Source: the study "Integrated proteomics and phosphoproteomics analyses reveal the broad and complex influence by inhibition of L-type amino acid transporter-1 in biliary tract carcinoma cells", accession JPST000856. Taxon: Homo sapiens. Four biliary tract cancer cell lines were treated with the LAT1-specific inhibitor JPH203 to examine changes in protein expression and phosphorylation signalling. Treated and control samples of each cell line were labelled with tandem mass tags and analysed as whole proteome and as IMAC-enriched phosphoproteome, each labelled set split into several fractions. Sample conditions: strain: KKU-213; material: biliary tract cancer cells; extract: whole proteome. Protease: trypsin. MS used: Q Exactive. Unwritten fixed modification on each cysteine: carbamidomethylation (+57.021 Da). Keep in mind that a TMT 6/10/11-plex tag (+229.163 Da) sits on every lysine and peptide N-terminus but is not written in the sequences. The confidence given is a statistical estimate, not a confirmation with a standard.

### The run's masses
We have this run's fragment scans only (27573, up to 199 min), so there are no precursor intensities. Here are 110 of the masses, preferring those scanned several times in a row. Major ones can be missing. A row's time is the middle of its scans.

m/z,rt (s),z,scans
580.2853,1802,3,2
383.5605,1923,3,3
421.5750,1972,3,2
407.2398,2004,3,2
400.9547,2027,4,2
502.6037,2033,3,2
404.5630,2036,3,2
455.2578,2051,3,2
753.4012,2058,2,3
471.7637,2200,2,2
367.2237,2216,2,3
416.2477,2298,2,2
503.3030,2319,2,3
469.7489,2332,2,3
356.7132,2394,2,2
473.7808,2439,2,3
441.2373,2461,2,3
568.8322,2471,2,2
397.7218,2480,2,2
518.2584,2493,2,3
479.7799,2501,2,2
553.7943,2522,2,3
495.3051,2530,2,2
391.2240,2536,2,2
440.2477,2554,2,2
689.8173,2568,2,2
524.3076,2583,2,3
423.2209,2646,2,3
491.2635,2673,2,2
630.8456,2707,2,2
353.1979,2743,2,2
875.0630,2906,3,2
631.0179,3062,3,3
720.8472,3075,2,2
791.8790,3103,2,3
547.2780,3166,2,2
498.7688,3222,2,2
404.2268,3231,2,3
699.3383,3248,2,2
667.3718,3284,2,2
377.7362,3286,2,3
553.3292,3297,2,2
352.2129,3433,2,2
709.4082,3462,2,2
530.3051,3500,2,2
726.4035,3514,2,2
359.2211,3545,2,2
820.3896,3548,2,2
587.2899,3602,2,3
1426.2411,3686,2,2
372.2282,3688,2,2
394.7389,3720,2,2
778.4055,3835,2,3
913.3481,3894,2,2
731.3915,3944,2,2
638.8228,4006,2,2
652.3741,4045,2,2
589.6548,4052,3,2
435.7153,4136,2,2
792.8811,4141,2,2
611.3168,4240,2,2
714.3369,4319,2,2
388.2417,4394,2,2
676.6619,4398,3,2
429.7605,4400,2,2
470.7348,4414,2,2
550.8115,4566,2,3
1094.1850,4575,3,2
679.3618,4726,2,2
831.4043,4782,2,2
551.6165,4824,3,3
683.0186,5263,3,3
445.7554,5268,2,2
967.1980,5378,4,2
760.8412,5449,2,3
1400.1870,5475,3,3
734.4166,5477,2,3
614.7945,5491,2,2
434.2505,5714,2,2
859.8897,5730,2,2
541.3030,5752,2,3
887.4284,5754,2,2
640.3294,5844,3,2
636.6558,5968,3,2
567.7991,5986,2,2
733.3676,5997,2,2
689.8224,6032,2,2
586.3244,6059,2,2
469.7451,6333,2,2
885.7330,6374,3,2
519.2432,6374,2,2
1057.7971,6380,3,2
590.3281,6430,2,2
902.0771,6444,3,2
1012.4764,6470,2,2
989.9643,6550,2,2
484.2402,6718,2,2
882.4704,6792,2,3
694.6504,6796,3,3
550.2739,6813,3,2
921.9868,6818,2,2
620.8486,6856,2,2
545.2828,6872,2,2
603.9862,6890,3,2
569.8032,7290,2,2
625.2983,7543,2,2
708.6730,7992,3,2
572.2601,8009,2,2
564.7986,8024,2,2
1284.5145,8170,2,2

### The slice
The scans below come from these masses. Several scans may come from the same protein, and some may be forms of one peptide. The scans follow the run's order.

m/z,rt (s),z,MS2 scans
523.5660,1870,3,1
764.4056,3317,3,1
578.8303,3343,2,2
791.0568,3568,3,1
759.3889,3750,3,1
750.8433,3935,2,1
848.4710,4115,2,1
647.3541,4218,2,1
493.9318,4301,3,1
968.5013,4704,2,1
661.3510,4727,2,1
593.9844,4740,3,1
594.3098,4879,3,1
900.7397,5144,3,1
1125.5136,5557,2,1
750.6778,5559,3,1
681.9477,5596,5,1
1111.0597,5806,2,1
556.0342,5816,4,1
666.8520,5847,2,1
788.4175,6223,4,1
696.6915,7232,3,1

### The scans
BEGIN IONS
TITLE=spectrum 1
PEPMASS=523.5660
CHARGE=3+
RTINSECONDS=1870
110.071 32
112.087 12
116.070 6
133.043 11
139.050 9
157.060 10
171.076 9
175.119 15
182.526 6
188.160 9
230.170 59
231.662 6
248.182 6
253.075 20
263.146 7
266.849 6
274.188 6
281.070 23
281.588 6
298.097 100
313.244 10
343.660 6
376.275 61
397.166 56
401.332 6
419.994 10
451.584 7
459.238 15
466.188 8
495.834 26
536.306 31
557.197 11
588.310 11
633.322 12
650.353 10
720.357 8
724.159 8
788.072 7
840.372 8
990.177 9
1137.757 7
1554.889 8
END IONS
Assigned peaks: none
Candidates: no reliable match

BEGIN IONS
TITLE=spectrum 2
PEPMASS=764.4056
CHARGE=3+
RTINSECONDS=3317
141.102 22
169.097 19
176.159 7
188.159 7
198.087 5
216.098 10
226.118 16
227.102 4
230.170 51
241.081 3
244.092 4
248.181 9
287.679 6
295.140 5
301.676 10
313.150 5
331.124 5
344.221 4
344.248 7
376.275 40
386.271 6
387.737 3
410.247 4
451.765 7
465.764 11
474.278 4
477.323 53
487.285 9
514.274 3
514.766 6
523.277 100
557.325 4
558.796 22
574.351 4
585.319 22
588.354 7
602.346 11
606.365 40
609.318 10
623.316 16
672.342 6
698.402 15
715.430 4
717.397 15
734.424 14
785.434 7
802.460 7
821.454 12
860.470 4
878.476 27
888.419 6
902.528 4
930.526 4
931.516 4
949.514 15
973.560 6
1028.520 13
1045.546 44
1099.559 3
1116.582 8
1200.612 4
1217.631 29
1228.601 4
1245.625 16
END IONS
Assigned peaks:
  376.275 y1 +K
  477.323 y2 +T
  606.365 y3 +E
  734.424 y4 +Q
  821.454 y5 +S
  878.476 y6 +G
  949.514 y7 +A
  386.271 b1 +R
  602.346 b3 +SE
  301.676 b3++
  715.430 b4 +L
  802.460 b5 +S
  930.526 b6 +Q
  465.764 b6++
  1045.546 b7 +D
  523.277 b7++
  1116.582 b8 +A
  558.796 b8++
  1245.625 b9 +E
  623.316 b9++
  588.354 y3-H2O
  717.397 y4-NH3
  860.470 y6-H2O
  585.319 b3-NH3
  698.402 b4-NH3
  785.434 b5-NH3
  1028.520 b7-NH3
  514.274 b7-H2O++
  514.766 b7-NH3++
  1099.559 b8-NH3
  1228.601 b9-NH3
  574.351 a3
  902.528 a6
  1217.631 a9
  141.102 int(PA-CO)
  169.097 int(PA)
  198.087 int(SQ-H2O)
  216.098 int(SQ)
  226.118 int(PAG)
  227.102 int(EP)
  244.092 int(QD)
  313.150 int(PAGS)
  331.124 int(SQD)
  230.170 whole tag
Candidates:
1. RSELSQDAEPAGSQETK - 0.90
Protein: U3 small nucleolar RNA-associated protein 14 homolog A (UTP14A, Q9BVJ6)

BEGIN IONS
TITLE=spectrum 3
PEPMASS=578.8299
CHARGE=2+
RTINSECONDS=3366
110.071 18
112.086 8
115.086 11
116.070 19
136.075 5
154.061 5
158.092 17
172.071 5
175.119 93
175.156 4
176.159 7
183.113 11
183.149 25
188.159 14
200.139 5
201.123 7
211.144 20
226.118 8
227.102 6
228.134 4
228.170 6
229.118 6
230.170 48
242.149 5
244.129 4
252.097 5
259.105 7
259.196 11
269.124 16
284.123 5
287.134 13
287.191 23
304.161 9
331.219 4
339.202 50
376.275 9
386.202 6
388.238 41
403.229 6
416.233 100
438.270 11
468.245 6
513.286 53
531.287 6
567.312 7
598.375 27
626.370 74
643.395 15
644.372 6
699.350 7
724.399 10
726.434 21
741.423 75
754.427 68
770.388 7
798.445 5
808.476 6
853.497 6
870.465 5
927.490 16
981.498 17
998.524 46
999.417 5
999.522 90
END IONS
Assigned peaks:
  175.119 y1 +R
  304.161 y2 +E
  403.229 y3 +V
  531.287 y4 +Q
  644.372 y5 +L
  741.423 y6 +P
  870.465 y7 +E
  287.191 b1 +G
  416.233 b2 +E
  513.286 b3 +P
  626.370 b4 +L
  754.427 b5 +Q
  853.497 b6 +V
  158.092 y1-NH3
  287.134 y2-NH3
  386.202 y3-NH3
  724.399 y6-NH3
  259.196 a1
  388.238 a2
  598.375 a4
  726.434 a5
  183.149 int(PL-CO)
  200.139 int(QV-CO)
  201.123 int(VE-CO)
  211.144 int(PL)
  227.102 int(EP)
  228.134 int(QV)
  229.118 int(VE)
  242.149 int(LQ)
  339.202 int(PLQ)
  438.270 int(PLQV)
  468.245 int(EPLQ)
  567.312 int(PLQVE)
  112.086 immonium R-NH3
  230.170 whole tag
Candidates:
1. GEPLQVER - 0.99
Protein: Tumor-associated calcium signal transducer 2 (TACSTD2, P09758)

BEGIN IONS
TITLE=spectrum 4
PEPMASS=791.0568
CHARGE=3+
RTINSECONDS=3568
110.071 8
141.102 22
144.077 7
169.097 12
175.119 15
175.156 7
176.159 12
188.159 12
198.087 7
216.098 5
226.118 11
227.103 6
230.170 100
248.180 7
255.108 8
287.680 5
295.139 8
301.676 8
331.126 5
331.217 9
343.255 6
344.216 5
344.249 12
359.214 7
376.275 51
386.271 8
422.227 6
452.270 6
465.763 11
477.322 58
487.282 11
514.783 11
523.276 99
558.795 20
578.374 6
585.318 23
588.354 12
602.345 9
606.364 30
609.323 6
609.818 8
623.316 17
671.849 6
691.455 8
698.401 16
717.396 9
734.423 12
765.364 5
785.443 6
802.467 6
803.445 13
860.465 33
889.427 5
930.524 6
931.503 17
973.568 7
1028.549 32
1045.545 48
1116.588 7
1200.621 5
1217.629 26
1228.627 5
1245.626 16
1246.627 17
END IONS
Against scan 2, the neutral mass is about 79.95 Da heavier. The peaks in common include that scan's b8, b8++, b9, b9++, y1, y2, y3 and y4.
Assigned peaks:
  376.275 y1 +K
  477.322 y2 +T
  606.364 y3 +E
  734.423 y4 +Q
  386.271 b1 +R
  602.345 b3 +SE
  301.676 b3++
  802.467 b5 +LS
  930.524 b6 +Q
  465.763 b6++
  1045.545 b7 +D
  523.276 b7++
  1116.588 b8 +A
  558.795 b8++
  1245.626 b9 +E
  623.316 b9++
  671.849 b10++ +P
  588.354 y3-H2O
  717.396 y4-NH3
  803.445 y5-H3PO4
  860.465 y6-H3PO4
  931.503 y7-H3PO4
  1028.549 y8-H3PO4
  514.783 y8-H3PO4++
  1228.627 y10-H3PO4
  585.318 b3-NH3
  698.401 b4-NH3
  1217.629 a9
  141.102 int(PA-CO)
  169.097 int(PA)
  198.087 int(SQ-H2O)
  216.098 int(SQ)
  226.118 int(PAG)
  227.103 int(EP)
  331.126 int(SQD)
  230.170 whole tag
  1246.627 b9 iso1
Candidates:
1. RSELSQDAEPAGS(ph)QETK - 0.99
Protein: U3 small nucleolar RNA-associated protein 14 homolog A (UTP14A, Q9BVJ6)

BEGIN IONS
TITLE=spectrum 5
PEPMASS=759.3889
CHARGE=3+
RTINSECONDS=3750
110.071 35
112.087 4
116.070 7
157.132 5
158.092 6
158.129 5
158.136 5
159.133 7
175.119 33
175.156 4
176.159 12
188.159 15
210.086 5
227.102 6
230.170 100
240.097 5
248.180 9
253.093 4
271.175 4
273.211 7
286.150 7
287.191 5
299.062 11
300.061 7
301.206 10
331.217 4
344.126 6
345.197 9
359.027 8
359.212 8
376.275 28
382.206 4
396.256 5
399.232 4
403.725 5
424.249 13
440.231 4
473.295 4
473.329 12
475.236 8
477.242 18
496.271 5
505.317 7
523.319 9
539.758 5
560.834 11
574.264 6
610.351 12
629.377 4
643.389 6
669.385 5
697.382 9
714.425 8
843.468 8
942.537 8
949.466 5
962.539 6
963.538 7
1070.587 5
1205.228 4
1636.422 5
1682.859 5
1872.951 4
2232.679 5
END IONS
Assigned peaks:
  175.119 y1 +R
  643.389 y6
  714.425 y7 +A
  843.468 y8 +E
  942.537 y9 +V
  1070.587 y10 +Q
  287.191 b1 +G
  424.249 b2 +H
  523.319 b3 +V
  610.351 b4 +S
  697.382 b5 +S
  949.466 b7 +HD
  475.236 b7++
  539.758 b8++ +E
  158.092 y1-NH3
  271.175 y2-NH3
  399.232 y3-NH3
  396.256 a2
  669.385 a5
  110.071 immonium H
  112.087 immonium R-NH3
  230.170 whole tag
Candidates:
1. GHVSSHDEQQVEAGAVQLR - 0.99
Protein: A-kinase anchor protein 1, mitochondrial (AKAP1, Q92667)

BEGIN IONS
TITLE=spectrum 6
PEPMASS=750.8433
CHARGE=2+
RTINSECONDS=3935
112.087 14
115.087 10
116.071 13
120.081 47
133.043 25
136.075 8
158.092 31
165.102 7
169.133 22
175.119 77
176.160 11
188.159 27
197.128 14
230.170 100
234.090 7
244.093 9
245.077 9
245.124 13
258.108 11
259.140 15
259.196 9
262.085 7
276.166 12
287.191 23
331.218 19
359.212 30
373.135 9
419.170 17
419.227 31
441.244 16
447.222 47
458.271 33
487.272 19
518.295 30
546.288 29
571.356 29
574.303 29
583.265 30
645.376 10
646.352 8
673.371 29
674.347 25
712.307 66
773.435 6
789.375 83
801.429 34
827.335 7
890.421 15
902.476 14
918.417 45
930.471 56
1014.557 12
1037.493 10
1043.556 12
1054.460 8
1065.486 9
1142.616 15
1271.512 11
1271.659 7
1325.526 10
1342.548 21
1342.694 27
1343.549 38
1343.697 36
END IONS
Assigned peaks:
  175.119 y1 +R
  276.166 y2 +T
  583.265 y4 +FC
  712.307 y5 +E
  827.335 y6 +D
  1054.460 y8 +VQ
  287.191 b1 +G
  447.222 b2 +C
  546.288 b3 +V
  674.347 b4 +Q
  789.375 b5 +D
  918.417 b6 +E
  1065.486 b7 +F
  158.092 y1-NH3
  259.140 y2-NH3
  419.170 y3-NH3
  259.196 a1
  419.227 a2
  518.295 a3
  646.352 a4
  890.421 a6
  1037.493 a7
  234.090 int(CT-CO)
  244.093 int(QD)
  245.077 int(DE)
  262.085 int(CT)
  373.135 int(QDE)
  112.087 immonium R-NH3
  120.081 immonium F
  133.043 immonium C(cam)
  230.170 whole tag
Candidates:
1. GCVQDEFCTR - 0.99
Protein: Ly6/PLAUR domain-containing protein 3 (LYPD3, O95274)

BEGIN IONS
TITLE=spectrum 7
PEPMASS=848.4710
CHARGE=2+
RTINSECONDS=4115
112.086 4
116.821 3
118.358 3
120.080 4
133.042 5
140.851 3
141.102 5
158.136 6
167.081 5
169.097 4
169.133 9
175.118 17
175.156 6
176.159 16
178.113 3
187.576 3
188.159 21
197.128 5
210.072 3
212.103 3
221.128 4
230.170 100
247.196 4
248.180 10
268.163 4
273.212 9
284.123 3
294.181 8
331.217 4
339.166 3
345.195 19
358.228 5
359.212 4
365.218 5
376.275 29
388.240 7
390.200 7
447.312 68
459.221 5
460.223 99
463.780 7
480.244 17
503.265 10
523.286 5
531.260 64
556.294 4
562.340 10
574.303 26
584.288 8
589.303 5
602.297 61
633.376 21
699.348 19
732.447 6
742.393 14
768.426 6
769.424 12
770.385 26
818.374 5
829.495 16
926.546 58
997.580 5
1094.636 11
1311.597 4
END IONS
Assigned peaks:
  376.275 y1 +K
  447.312 y2 +A
  562.340 y3 +D
  633.376 y4 +A
  732.447 y5 +V
  829.495 y6 +P
  926.546 y7 +P
  463.780 y7++
  997.580 y8 +A
  1094.636 y9 +P
  345.195 b1 +D
  460.223 b2 +D
  531.260 b3 +A
  602.297 b4 +A
  699.348 b5 +P
  770.385 b6 +A
  584.288 b4-H2O
  503.265 a3
  574.303 a4
  742.393 a6
  141.102 int(AP-CO)
  169.097 int(AP)
  169.133 int(PV-CO)
  197.128 int(PV)
  268.163 int(PVA)
  294.181 int(PPV)
  365.218 int(APPV)
  480.244 int(PPVAD)
  230.170 whole tag
Candidates:
1. DDAAPAPPVADAK - 0.99
Protein: A-kinase anchor protein 1, mitochondrial (AKAP1, Q92667)

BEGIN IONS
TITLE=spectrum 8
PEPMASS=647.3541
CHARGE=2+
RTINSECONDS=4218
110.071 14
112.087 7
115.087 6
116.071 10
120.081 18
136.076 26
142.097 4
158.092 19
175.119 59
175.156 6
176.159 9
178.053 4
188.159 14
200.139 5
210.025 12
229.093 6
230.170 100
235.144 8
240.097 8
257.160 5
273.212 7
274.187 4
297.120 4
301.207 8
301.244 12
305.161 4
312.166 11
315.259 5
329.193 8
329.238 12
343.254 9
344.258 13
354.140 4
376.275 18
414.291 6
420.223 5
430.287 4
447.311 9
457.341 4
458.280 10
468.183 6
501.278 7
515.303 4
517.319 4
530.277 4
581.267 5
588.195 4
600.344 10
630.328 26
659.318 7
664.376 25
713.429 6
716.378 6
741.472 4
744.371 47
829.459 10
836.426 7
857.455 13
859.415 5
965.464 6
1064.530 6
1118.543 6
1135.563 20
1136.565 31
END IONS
Assigned peaks:
  175.119 y1 +R
  274.187 y2 +V
  664.376 y5 +NIY
  836.426 y7 +GD
  965.464 y8 +E
  329.238 b1 +V
  458.280 b2 +E
  515.303 b3 +G
  630.328 b4 +D
  744.371 b5 +N
  857.455 b6 +I
  158.092 y1-NH3
  257.160 y2-NH3
  420.223 y3-NH3
  301.244 a1
  430.287 a2
  716.378 a5
  829.459 a6
  112.087 immonium R-NH3
  136.076 immonium Y
  230.170 whole tag
Candidates:
1. VEGDNIYVR - 0.99
Protein: Band 4.1-like protein 2 (EPB41L2, O43491)

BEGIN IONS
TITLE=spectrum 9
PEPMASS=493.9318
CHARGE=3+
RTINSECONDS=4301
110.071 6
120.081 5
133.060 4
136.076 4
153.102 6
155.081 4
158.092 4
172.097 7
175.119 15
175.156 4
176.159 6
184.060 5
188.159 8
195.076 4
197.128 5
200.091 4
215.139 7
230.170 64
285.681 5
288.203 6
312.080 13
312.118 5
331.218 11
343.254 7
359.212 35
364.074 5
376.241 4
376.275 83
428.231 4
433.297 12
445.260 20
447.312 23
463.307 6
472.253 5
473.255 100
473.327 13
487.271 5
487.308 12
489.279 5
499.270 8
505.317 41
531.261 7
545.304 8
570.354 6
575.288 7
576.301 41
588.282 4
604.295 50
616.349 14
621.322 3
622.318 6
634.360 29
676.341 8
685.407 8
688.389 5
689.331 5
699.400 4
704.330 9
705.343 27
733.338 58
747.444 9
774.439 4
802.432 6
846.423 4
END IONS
Assigned peaks:
  376.275 y1 +K
  505.317 y2 +E
  634.360 y3 +E
  747.444 y4 +L
  359.212 b1 +E
  473.255 b2 +N
  604.295 b3 +M
  733.338 b4 +E
  846.423 b5 +L
  487.308 y2-H2O
  616.349 y3-H2O
  331.218 a1
  445.260 a2
  576.301 a3
  705.343 a4
  230.170 whole tag
Candidates:
1. ENMELEEK - 0.99
Protein: SWI/SNF-related matrix-associated actin-dependent regulator of chromatin subfamily A member 5 (SMARCA5, O60264)

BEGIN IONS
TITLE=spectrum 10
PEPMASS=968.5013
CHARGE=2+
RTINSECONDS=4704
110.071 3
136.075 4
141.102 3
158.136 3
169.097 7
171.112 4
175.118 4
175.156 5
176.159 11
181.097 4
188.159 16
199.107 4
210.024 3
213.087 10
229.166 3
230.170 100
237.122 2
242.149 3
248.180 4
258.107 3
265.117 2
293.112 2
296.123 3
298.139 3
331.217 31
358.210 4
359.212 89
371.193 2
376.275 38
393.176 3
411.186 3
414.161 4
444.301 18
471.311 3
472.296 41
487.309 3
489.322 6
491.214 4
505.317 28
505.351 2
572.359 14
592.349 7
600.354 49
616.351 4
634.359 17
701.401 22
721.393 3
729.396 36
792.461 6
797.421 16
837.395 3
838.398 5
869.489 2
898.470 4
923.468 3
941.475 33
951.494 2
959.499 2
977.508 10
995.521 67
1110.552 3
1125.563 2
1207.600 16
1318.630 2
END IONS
Assigned peaks:
  376.275 y1 +K
  505.317 y2 +E
  634.359 y3 +E
  797.421 y4 +Y
  898.470 y5 +T
  995.521 y6 +P
  1110.552 y7 +D
  1207.600 y8 +P
  359.212 b1 +E
  472.296 b2 +I
  600.354 b3 +Q
  729.396 b4 +E
  941.475 b6 +PD
  487.309 y2-H2O
  616.351 y3-H2O
  977.508 y6-H2O
  1318.630 y9-H2O
  923.468 b6-H2O
  331.217 a1
  444.301 a2
  572.359 a3
  701.401 a4
  959.499 prec-H2O++
  171.112 int(PT-CO)
  181.097 int(PT-H2O)
  199.107 int(PT)
  213.087 int(PD)
  237.122 int(TY-CO)
  242.149 int(IQ)
  258.107 int(QE)
  265.117 int(TY)
  293.112 int(YE)
  371.193 int(IQE)
  411.186 int(PDPT)
  491.214 int(PTYE)
  136.075 immonium Y
  230.170 whole tag
Candidates:
1. EIQEPDPTYEEK - 0.99
Protein: SWI/SNF-related matrix-associated actin-dependent regulator of chromatin subfamily A member 5 (SMARCA5, O60264)

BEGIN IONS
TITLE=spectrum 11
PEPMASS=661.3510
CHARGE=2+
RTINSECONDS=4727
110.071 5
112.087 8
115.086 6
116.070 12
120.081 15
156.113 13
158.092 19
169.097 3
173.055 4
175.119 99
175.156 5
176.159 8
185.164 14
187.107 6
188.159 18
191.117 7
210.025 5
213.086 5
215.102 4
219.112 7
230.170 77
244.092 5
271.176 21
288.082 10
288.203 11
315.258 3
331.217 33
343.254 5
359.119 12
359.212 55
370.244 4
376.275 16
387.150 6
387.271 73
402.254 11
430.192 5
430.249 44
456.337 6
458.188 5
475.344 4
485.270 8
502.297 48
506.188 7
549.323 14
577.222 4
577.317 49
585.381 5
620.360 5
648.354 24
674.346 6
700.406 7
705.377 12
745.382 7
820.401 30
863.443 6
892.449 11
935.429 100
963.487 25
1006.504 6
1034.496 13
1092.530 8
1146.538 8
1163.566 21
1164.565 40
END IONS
Assigned peaks:
  175.119 y1 +R
  288.203 y2 +I
  387.271 y3 +V
  502.297 y4 +D
  674.346 y6 +GD
  745.382 y7 +A
  892.449 y8 +F
  963.487 y9 +A
  359.212 b1 +E
  430.249 b2 +A
  577.317 b3 +F
  648.354 b4 +A
  705.377 b5 +G
  820.401 b6 +D
  935.429 b7 +D
  1034.496 b8 +V
  158.092 y1-NH3
  271.176 y2-NH3
  370.244 y3-NH3
  485.270 y4-NH3
  331.217 a1
  402.254 a2
  549.323 a3
  620.360 a4
  1006.504 a8
  173.055 int(GD)
  187.107 int(DV-CO)
  191.117 int(AF-CO)
  215.102 int(DV)
  219.112 int(AF)
  244.092 int(AGD)
  288.082 int(GDD)
  359.119 int(AGDD)
  387.150 int(GDDV)
  112.087 immonium R-NH3
  120.081 immonium F
  230.170 whole tag
Candidates:
1. EAFAGDDVIR - 0.99
Protein: U3 small nucleolar RNA-associated protein 14 homolog A (UTP14A, Q9BVJ6) (or a close relative)

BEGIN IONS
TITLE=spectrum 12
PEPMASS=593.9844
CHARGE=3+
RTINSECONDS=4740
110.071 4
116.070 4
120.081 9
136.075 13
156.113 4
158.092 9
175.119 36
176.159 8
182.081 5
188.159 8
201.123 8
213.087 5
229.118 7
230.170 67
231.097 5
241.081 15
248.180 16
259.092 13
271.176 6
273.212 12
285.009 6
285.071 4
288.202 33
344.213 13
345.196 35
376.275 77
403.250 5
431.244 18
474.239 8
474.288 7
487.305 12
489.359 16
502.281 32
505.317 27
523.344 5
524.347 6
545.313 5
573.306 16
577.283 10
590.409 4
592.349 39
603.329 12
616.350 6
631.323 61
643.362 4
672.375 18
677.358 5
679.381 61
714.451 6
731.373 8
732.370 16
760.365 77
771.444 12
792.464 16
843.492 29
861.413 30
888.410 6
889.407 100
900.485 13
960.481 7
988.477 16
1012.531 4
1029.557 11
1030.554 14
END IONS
Assigned peaks:
  376.275 y1 +K
  505.317 y2 +E
  592.349 y3 +S
  679.381 y4 +S
  792.464 y5 +L
  344.213 b1 +N
  431.244 b2 +S
  502.281 b3 +A
  631.323 b4 +E
  760.365 b5 +E
  889.407 b6 +E
  988.477 b7 +V
  487.305 y2-H2O
  403.250 a2
  474.288 a3
  603.329 a4
  732.370 a5
  861.413 a6
  960.481 a7
  201.123 int(LS)
  229.118 int(EV)
  231.097 int(EE-CO)
  241.081 int(EE-H2O)
  259.092 int(EE)
  230.170 whole tag
Candidates:
1. NSAEEEVLSSEK - 0.99
Protein: PHD finger protein 14 (PHF14, O94880)

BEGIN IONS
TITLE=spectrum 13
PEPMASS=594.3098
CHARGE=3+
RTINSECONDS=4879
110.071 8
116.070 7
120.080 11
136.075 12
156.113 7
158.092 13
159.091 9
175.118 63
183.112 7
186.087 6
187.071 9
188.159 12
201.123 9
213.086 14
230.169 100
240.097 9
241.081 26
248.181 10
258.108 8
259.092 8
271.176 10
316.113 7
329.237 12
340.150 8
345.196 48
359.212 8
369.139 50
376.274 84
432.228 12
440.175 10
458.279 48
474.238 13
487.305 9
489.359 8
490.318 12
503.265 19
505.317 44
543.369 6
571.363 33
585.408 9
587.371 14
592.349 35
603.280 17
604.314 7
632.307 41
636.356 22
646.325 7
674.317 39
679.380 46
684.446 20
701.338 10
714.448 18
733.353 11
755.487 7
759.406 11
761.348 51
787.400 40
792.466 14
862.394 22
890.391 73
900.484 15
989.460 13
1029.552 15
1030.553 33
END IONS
Against scan 12, the neutral mass is about 0.98 Da heavier. The peaks in common include that scan's y1, y2, y3, y4 and y5. Moved by the same mass: scan 12's b1 to 345.196, b2 to 432.228, b3 to 503.265, b4 to 632.307, b5 to 761.348.
Assigned peaks:
  376.274 y1 +K
  505.317 y2 +E
  592.349 y3 +S
  679.380 y4 +S
  792.466 y5 +L
  345.196 b1 +N(deam)
  432.228 b2 +S
  503.265 b3 +A
  632.307 b4 +E
  761.348 b5 +E
  890.391 b6 +E
  989.460 b7 +V
  487.305 y2-H2O
  604.314 a4
  733.353 a5
  862.394 a6
  230.169 whole tag
Candidates:
1. N(deam)SAEEEVLSSEK - 0.99
Protein: PHD finger protein 14 (PHF14, O94880)

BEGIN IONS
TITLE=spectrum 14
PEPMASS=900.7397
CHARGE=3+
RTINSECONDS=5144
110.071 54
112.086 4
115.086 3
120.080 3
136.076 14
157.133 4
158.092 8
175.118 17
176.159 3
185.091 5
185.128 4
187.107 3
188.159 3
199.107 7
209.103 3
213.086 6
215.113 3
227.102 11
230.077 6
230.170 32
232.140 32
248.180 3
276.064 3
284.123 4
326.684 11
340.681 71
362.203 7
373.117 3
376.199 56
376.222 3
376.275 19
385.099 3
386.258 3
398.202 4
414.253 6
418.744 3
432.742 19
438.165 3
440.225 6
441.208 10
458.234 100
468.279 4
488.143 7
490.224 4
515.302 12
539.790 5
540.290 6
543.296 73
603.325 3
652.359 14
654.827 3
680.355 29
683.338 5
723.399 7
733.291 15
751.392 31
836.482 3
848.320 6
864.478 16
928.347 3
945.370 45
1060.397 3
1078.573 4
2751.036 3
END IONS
Assigned peaks:
  175.118 y1 +R
  232.140 y2 +G
  458.234 y4 +PE
  733.291 y6 +CD
  848.320 y7 +D
  945.370 y8 +P
  1060.397 y9 +D
  414.253 b2 +PS
  543.296 b3 +E
  680.355 b4 +H
  340.681 b4++
  751.392 b5 +A
  376.199 b5++
  864.478 b6 +L
  432.742 b6++
  1078.573 b8 +VD
  539.790 b8++
  158.092 y1-NH3
  215.113 y2-NH3
  440.225 y4-H2O
  441.208 y4-NH3
  928.347 y8-NH3
  386.258 a2
  515.302 a3
  652.359 a4
  723.399 a5
  836.482 a6
  157.133 int(AL-CO)
  185.091 int(DP-CO)
  185.128 int(AL)
  199.107 int(PE-CO)
  209.103 int(HA)
  213.086 int(DP)
  227.102 int(PE)
  230.077 int(DN)
  276.064 int(DC)
  284.123 int(PEG)
  373.117 int(PDC)
  488.143 int(DPDC)
  110.071 immonium H
  112.086 immonium R-NH3
  136.076 immonium Y
  230.170 whole tag
  540.290 b8++ iso1
Candidates:
1. PSEHALVDNDGLYDPDCDPEGR - 0.99
Protein: Tumor-associated calcium signal transducer 2 (TACSTD2, P09758)

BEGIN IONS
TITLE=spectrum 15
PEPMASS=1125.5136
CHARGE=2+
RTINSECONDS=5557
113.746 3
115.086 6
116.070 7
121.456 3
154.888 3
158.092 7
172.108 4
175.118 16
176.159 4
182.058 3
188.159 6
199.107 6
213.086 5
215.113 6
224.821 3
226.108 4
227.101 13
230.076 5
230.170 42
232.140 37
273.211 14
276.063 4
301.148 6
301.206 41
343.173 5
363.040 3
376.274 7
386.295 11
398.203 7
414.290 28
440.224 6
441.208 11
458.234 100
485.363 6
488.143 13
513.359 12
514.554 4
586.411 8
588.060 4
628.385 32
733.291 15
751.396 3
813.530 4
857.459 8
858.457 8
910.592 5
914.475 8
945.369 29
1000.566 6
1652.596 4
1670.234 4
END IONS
Relative to scan 14, this peptide measures about 450.18 Da lighter. Shared peaks include scan 14's y1, y2, y4, y6 and y8. Shifted by that mass: that scan's b5 to 301.206 (b1 here), b6 to 414.290 (b2 here), b8 to 628.385 (b4 here).
Assigned peaks:
  175.118 y1 +R
  232.140 y2 +G
  458.234 y4 +PE
  733.291 y6 +CD
  945.369 y8 +PD
  301.206 b1 +A
  414.290 b2 +L
  513.359 b3 +V
  628.385 b4 +D
  857.459 b6 +ND
  914.475 b7 +G
  158.092 y1-NH3
  215.113 y2-NH3
  343.173 y3-H2O
  440.224 y4-H2O
  441.208 y4-NH3
  273.211 a1
  386.295 a2
  485.363 a3
  199.107 int(PE-CO)
  213.086 int(DP)
  227.101 int(PE)
  230.076 int(DN)
  276.063 int(DC)
  488.143 int(DPDC)
  230.170 whole tag
  858.457 b6 iso1
Candidates:
1. ALVDNDGLYDPDCDPEGR - 0.99
Protein: Tumor-associated calcium signal transducer 2 (TACSTD2, P09758)

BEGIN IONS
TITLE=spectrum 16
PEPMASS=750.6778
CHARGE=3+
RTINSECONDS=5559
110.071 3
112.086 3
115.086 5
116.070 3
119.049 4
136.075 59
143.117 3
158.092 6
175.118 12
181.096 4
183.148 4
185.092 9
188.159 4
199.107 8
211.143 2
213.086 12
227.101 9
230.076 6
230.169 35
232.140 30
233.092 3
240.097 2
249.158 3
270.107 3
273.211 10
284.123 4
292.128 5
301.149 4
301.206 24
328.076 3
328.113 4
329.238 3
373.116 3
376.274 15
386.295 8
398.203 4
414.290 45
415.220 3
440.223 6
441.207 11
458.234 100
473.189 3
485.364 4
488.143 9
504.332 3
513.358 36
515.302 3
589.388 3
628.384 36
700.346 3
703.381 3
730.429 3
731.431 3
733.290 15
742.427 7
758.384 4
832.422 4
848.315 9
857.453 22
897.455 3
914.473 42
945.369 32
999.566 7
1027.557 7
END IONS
The same neutral mass as scan 15, in a different charge state and at about the same time. Shared peaks include that scan's b4, b6, b7, y1, y2, y4, y6 and y8.
Assigned peaks:
  175.118 y1 +R
  232.140 y2 +G
  181.096 y3++ +E
  458.234 y4 +P
  733.290 y6 +CD
  848.315 y7 +D
  945.369 y8 +P
  473.189 y8++
  301.206 b1 +A
  414.290 b2 +L
  513.358 b3 +V
  628.384 b4 +D
  742.427 b5 +N
  857.453 b6 +D
  914.473 b7 +G
  1027.557 b8 +L
  158.092 y1-NH3
  440.223 y4-H2O
  441.207 y4-NH3
  897.455 b7-NH3
  273.211 a1
  386.295 a2
  485.364 a3
  999.566 a8
  185.092 int(DP-CO)
  199.107 int(PE-CO)
  213.086 int(DP)
  227.101 int(PE)
  230.076 int(DN)
  284.123 int(PEG)
  328.113 int(DPD)
  373.116 int(PDC)
  488.143 int(DPDC)
  112.086 immonium R-NH3
  136.075 immonium Y
  230.169 whole tag
Candidates:
1. ALVDNDGLYDPDCDPEGR - 0.99
Protein: Tumor-associated calcium signal transducer 2 (TACSTD2, P09758)

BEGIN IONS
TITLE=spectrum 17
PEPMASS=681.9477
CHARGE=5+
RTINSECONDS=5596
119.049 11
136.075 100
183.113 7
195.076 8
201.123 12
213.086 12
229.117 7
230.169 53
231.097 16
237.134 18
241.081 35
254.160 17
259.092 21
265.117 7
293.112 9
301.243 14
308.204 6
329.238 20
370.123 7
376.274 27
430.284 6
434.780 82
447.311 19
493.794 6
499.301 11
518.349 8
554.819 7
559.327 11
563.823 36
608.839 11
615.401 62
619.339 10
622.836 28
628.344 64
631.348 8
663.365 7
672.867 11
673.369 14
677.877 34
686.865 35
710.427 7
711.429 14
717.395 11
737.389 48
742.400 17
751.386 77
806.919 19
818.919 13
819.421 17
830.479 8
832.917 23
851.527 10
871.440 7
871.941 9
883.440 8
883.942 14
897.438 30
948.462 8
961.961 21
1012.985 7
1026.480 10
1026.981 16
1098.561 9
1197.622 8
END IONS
Assigned peaks:
  376.274 y1 +K
  447.311 y2 +A
  518.349 y3 +A
  615.401 y4 +P
  308.204 y4++
  434.780 y6++ +PR
  499.301 y7++ +E
  563.823 y8++ +E
  628.344 y9++ +E
  677.877 y10++ +V
  742.400 y11++ +E
  806.919 y12++ +E
  871.440 y13++ +E
  329.238 b1 +V
  430.284 b2 +T
  559.327 b3 +E
  717.395 b5 +GT
  830.479 b6 +I
  493.794 b7++ +R
  622.836 b9++ +EE
  686.865 b10++ +Q
  751.386 b11++ +E
  832.917 b12++ +Y
  897.438 b13++ +E
  961.961 b14++ +E
  1026.480 b15++ +E
  851.527 y6-NH3
  554.819 y8-H2O++
  619.339 y9-H2O++
  301.243 a1
  201.123 int(EV-CO)
  213.086 int(TE-H2O)
  229.117 int(EV)
  231.097 int(TE)
  241.081 int(EE-H2O)
  254.160 int(PR)
  259.092 int(EE)
  265.117 int(EY-CO)
  293.112 int(EY)
  136.075 immonium Y
  230.169 whole tag
  871.941 y13++ iso1
  1026.981 b15++ iso1
Candidates:
1. VTEGTIREEQEYEEEVEEEPRPAAK - 0.99
Protein: Band 4.1-like protein 2 (EPB41L2, O43491)

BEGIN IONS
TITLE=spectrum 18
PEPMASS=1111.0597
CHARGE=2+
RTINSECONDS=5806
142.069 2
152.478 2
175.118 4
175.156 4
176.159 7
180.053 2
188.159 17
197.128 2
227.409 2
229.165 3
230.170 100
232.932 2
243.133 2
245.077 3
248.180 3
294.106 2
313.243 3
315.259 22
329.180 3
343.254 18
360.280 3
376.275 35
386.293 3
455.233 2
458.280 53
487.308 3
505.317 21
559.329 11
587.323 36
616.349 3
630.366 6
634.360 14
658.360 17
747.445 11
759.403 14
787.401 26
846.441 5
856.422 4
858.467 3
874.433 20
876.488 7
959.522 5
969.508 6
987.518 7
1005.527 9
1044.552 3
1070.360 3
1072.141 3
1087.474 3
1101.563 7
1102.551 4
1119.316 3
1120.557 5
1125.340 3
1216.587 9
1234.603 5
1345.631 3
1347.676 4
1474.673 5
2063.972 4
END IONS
Assigned peaks:
  376.275 y1 +K
  505.317 y2 +E
  634.360 y3 +E
  747.445 y4 +L
  876.488 y5 +E
  1005.527 y6 +E
  1120.557 y7 +D
  1234.603 y8 +N
  1347.676 y9 +L
  343.254 b1 +I
  458.280 b2 +D
  587.323 b3 +E
  658.360 b4 +A
  787.401 b5 +E
  874.433 b6 +S
  987.518 b7 +L
  1101.563 b8 +N
  1216.587 b9 +D
  1345.631 b10 +E
  1474.673 b11 +E
  487.308 y2-H2O
  616.349 y3-H2O
  856.422 b6-H2O
  969.508 b7-H2O
  315.259 a1
  559.329 a3
  630.366 a4
  759.403 a5
  846.441 a6
  959.522 a7
  1102.551 prec-NH3++
  243.133 int(EL)
  245.077 int(DE)
  230.170 whole tag
Candidates:
1. IDEAESLNDEELEEK - 0.99
Protein: SWI/SNF-related matrix-associated actin-dependent regulator of chromatin subfamily A member 5 (SMARCA5, O60264)

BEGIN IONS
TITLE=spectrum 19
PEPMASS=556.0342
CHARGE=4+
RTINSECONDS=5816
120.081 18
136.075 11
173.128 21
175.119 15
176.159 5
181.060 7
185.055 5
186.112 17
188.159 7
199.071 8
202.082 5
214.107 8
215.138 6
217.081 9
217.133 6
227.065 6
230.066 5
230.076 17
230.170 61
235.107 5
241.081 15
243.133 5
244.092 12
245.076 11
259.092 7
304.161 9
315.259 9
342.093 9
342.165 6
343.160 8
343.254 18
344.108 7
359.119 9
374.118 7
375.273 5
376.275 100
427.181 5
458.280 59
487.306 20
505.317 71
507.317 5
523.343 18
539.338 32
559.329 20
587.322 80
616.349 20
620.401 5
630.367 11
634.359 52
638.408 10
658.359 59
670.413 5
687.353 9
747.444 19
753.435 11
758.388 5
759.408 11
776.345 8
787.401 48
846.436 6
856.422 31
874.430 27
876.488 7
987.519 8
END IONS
The same neutral mass as scan 18, in a different charge state and at about the same time. The peaks in common include scan 18's b5, b6, b7, y1, y2, y3, y4 and y5.
Assigned peaks:
  376.275 y1 +K
  505.317 y2 +E
  634.359 y3 +E
  747.444 y4 +L
  876.488 y5 +E
  343.254 b1 +I
  458.280 b2 +D
  587.322 b3 +E
  658.359 b4 +A
  787.401 b5 +E
  874.430 b6 +S
  987.519 b7 +L
  487.306 y2-H2O
  616.349 y3-H2O
  856.422 b6-H2O
  315.259 a1
  559.329 a3
  630.367 a4
  759.408 a5
  846.436 a6
  199.071 int(ES-H2O)
  202.082 int(ND-CO)
  215.138 int(EL-CO)
  217.081 int(ES)
  227.065 int(DE-H2O)
  230.076 int(ND)
  241.081 int(EE-H2O)
  243.133 int(EL)
  245.076 int(DE)
  259.092 int(EE)
  343.160 int(LND)
  359.119 int(NDE)
  374.118 int(DEE)
  230.170 whole tag
Candidates:
1. IDEAESLNDEELEEK - 0.99
Protein: SWI/SNF-related matrix-associated actin-dependent regulator of chromatin subfamily A member 5 (SMARCA5, O60264)

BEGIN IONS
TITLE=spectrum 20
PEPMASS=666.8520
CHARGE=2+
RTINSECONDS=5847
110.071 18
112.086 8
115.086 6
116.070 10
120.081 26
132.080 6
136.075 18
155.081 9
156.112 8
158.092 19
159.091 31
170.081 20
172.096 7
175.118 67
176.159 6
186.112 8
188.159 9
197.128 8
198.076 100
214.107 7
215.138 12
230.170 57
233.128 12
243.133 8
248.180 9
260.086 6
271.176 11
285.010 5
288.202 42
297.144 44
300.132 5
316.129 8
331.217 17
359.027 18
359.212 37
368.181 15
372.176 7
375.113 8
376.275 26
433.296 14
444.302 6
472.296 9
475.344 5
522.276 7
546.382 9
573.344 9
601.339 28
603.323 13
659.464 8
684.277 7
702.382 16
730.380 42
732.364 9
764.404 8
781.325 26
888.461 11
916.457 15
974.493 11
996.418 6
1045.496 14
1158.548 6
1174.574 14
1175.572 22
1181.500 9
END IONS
Assigned peaks:
  175.118 y1 +R
  288.202 y2 +L
  603.323 y4 +WE
  732.364 y5 +E
  974.493 y7 +LE
  359.212 b1 +E
  472.296 b2 +L
  601.339 b3 +E
  730.380 b4 +E
  916.457 b5 +W
  1045.496 b6 +E
  158.092 y1-NH3
  271.176 y2-NH3
  331.217 a1
  444.302 a2
  573.344 a3
  702.382 a4
  888.461 a5
  372.176 int(LEE)
  112.086 immonium R-NH3
  159.091 immonium W
  230.170 whole tag
Candidates:
1. ELEEWELR - 0.99
Protein: Ankyrin repeat domain-containing protein 13A (ANKRD13A, Q8IZ07)

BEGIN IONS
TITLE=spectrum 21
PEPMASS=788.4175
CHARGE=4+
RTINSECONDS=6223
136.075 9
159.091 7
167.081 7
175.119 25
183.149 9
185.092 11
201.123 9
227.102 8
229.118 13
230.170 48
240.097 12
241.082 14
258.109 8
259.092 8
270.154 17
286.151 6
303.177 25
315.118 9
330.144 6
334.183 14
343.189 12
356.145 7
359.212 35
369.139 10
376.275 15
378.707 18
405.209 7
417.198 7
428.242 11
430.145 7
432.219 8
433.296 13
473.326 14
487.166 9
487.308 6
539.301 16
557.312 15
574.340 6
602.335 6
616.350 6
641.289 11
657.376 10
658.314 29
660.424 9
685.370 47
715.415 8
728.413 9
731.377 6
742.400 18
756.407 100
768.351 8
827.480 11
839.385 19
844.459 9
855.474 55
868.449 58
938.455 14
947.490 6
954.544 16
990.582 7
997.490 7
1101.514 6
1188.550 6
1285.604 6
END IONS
Assigned peaks:
  175.119 y1 +R
  303.177 y2 +Q
  432.219 y3 +E
  658.314 y5 +PE
  868.449 y7 +PL
  997.490 y8 +E
  742.400 y10++ +KE
  359.212 b1 +E
  557.312 b3 +PT
  685.370 b4 +Q
  756.407 b5 +A
  855.474 b6 +V
  954.544 b7 +V
  286.151 y2-NH3
  641.289 y5-NH3
  539.301 b3-H2O
  657.376 a4
  728.413 a5
  827.480 a6
  201.123 int(VE-CO)
  227.102 int(EP)
  229.118 int(VE)
  240.097 int(EQ-H2O)
  241.082 int(EE-H2O)
  258.109 int(EQ)
  259.092 int(EE)
  356.145 int(EEP)
  487.308 int(KE)
  602.335 int(DKE)
  616.350 int(KEE)
  715.415 int(LDKE)
  731.377 int(DKEE)
  230.170 whole tag
Candidates:
1. EPTQAVVEEQVLDKEEPLPEEQR - 0.99
Protein: Band 4.1-like protein 2 (EPB41L2, O43491)

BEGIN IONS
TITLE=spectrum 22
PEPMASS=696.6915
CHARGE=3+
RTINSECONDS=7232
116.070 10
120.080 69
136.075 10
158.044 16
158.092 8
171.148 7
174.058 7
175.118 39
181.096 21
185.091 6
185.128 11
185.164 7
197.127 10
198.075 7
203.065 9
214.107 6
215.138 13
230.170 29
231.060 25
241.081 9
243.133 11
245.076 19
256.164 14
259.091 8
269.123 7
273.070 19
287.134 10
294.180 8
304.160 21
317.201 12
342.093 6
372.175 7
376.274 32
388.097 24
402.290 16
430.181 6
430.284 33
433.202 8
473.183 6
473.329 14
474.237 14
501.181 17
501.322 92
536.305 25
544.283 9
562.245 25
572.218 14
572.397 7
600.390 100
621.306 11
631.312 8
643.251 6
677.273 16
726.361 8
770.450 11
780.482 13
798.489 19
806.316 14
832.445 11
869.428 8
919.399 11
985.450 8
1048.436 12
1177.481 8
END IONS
Assigned peaks:
  175.118 y1 +R
  304.160 y2 +E
  433.202 y3 +E
  562.245 y4 +E
  677.273 y5 +D
  806.316 y6 +E
  919.399 y7 +L
  1048.436 y8 +E
  1177.481 y9 +E
  317.201 b1 +S
  430.284 b2 +L
  501.322 b3 +A
  600.390 b4 +V
  798.489 b6 +PT
  158.092 y1-NH3
  287.134 y2-NH3
  780.482 b6-H2O
  402.290 a2
  473.329 a3
  572.397 a4
  185.128 int(LA)
  197.127 int(VP)
  215.138 int(TI)
  241.081 int(EE-H2O)
  243.133 int(IE)
  245.076 int(ED)
  259.091 int(EE)
  372.175 int(IEE)
  230.170 whole tag
Candidates:
1. SLAVPTIEELEDEEER - 0.99
Protein: U3 small nucleolar RNA-associated protein 14 homolog A (UTP14A, Q9BVJ6)

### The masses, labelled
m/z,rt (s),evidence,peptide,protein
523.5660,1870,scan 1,unlabelled,-
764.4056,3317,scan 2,RSELSQDAEPAGSQETK,UTP14A
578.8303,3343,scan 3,GEPLQVER,TACSTD2
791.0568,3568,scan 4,RSELSQDAEPAGS(ph)QETK,UTP14A
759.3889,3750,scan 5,GHVSSHDEQQVEAGAVQLR,AKAP1
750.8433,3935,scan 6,GCVQDEFCTR,LYPD3
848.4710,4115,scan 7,DDAAPAPPVADAK,AKAP1
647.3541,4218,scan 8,VEGDNIYVR,EPB41L2
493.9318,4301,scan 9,ENMELEEK,SMARCA5
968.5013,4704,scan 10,EIQEPDPTYEEK,SMARCA5
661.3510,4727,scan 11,EAFAGDDVIR,UTP14A (or a close relative)
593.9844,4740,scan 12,NSAEEEVLSSEK,PHF14
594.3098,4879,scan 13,N(deam)SAEEEVLSSEK,PHF14
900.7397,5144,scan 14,PSEHALVDNDGLYDPDCDPEGR,TACSTD2
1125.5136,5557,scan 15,ALVDNDGLYDPDCDPEGR,TACSTD2
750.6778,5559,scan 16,ALVDNDGLYDPDCDPEGR,TACSTD2
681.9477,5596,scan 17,VTEGTIREEQEYEEEVEEEPRPAAK,EPB41L2
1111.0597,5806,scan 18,IDEAESLNDEELEEK,SMARCA5
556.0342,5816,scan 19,IDEAESLNDEELEEK,SMARCA5
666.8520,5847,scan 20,ELEEWELR,ANKRD13A
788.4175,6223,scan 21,EPTQAVVEEQVLDKEEPLPEEQR,EPB41L2
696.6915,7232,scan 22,SLAVPTIEELEDEEER,UTP14A

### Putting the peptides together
- Scans 2, 4, 11 and 22: 3 peptides of U3 small nucleolar RNA-associated protein 14 homolog A (UTP14A, Q9BVJ6). These scans cover residues 433-449, 574-589 and 597-606 of its 771 residues. 1 of the peptides could also come from a close relative.
- Scans 3, 14, 15 and 16: 3 peptides of Tumor-associated calcium signal transducer 2 (TACSTD2, P09758). These scans cover residues 92-113 and 248-255 of its 323 residues.
- Scans 5 and 7: 2 peptides of A-kinase anchor protein 1, mitochondrial (AKAP1, Q92667). These scans cover residues 31-49 and 282-294 of its 903 residues.
- Scans 8, 17 and 21: 3 peptides of Band 4.1-like protein 2 (EPB41L2, O43491). These scans cover residues 101-123, 617-625 and 762-786 of its 1005 residues.
- Scans 9, 10, 18 and 19: 3 peptides of SWI/SNF-related matrix-associated actin-dependent regulator of chromatin subfamily A member 5 (SMARCA5, O60264). These scans cover residues 72-83, 820-834 and 1011-1018 of its 1052 residues.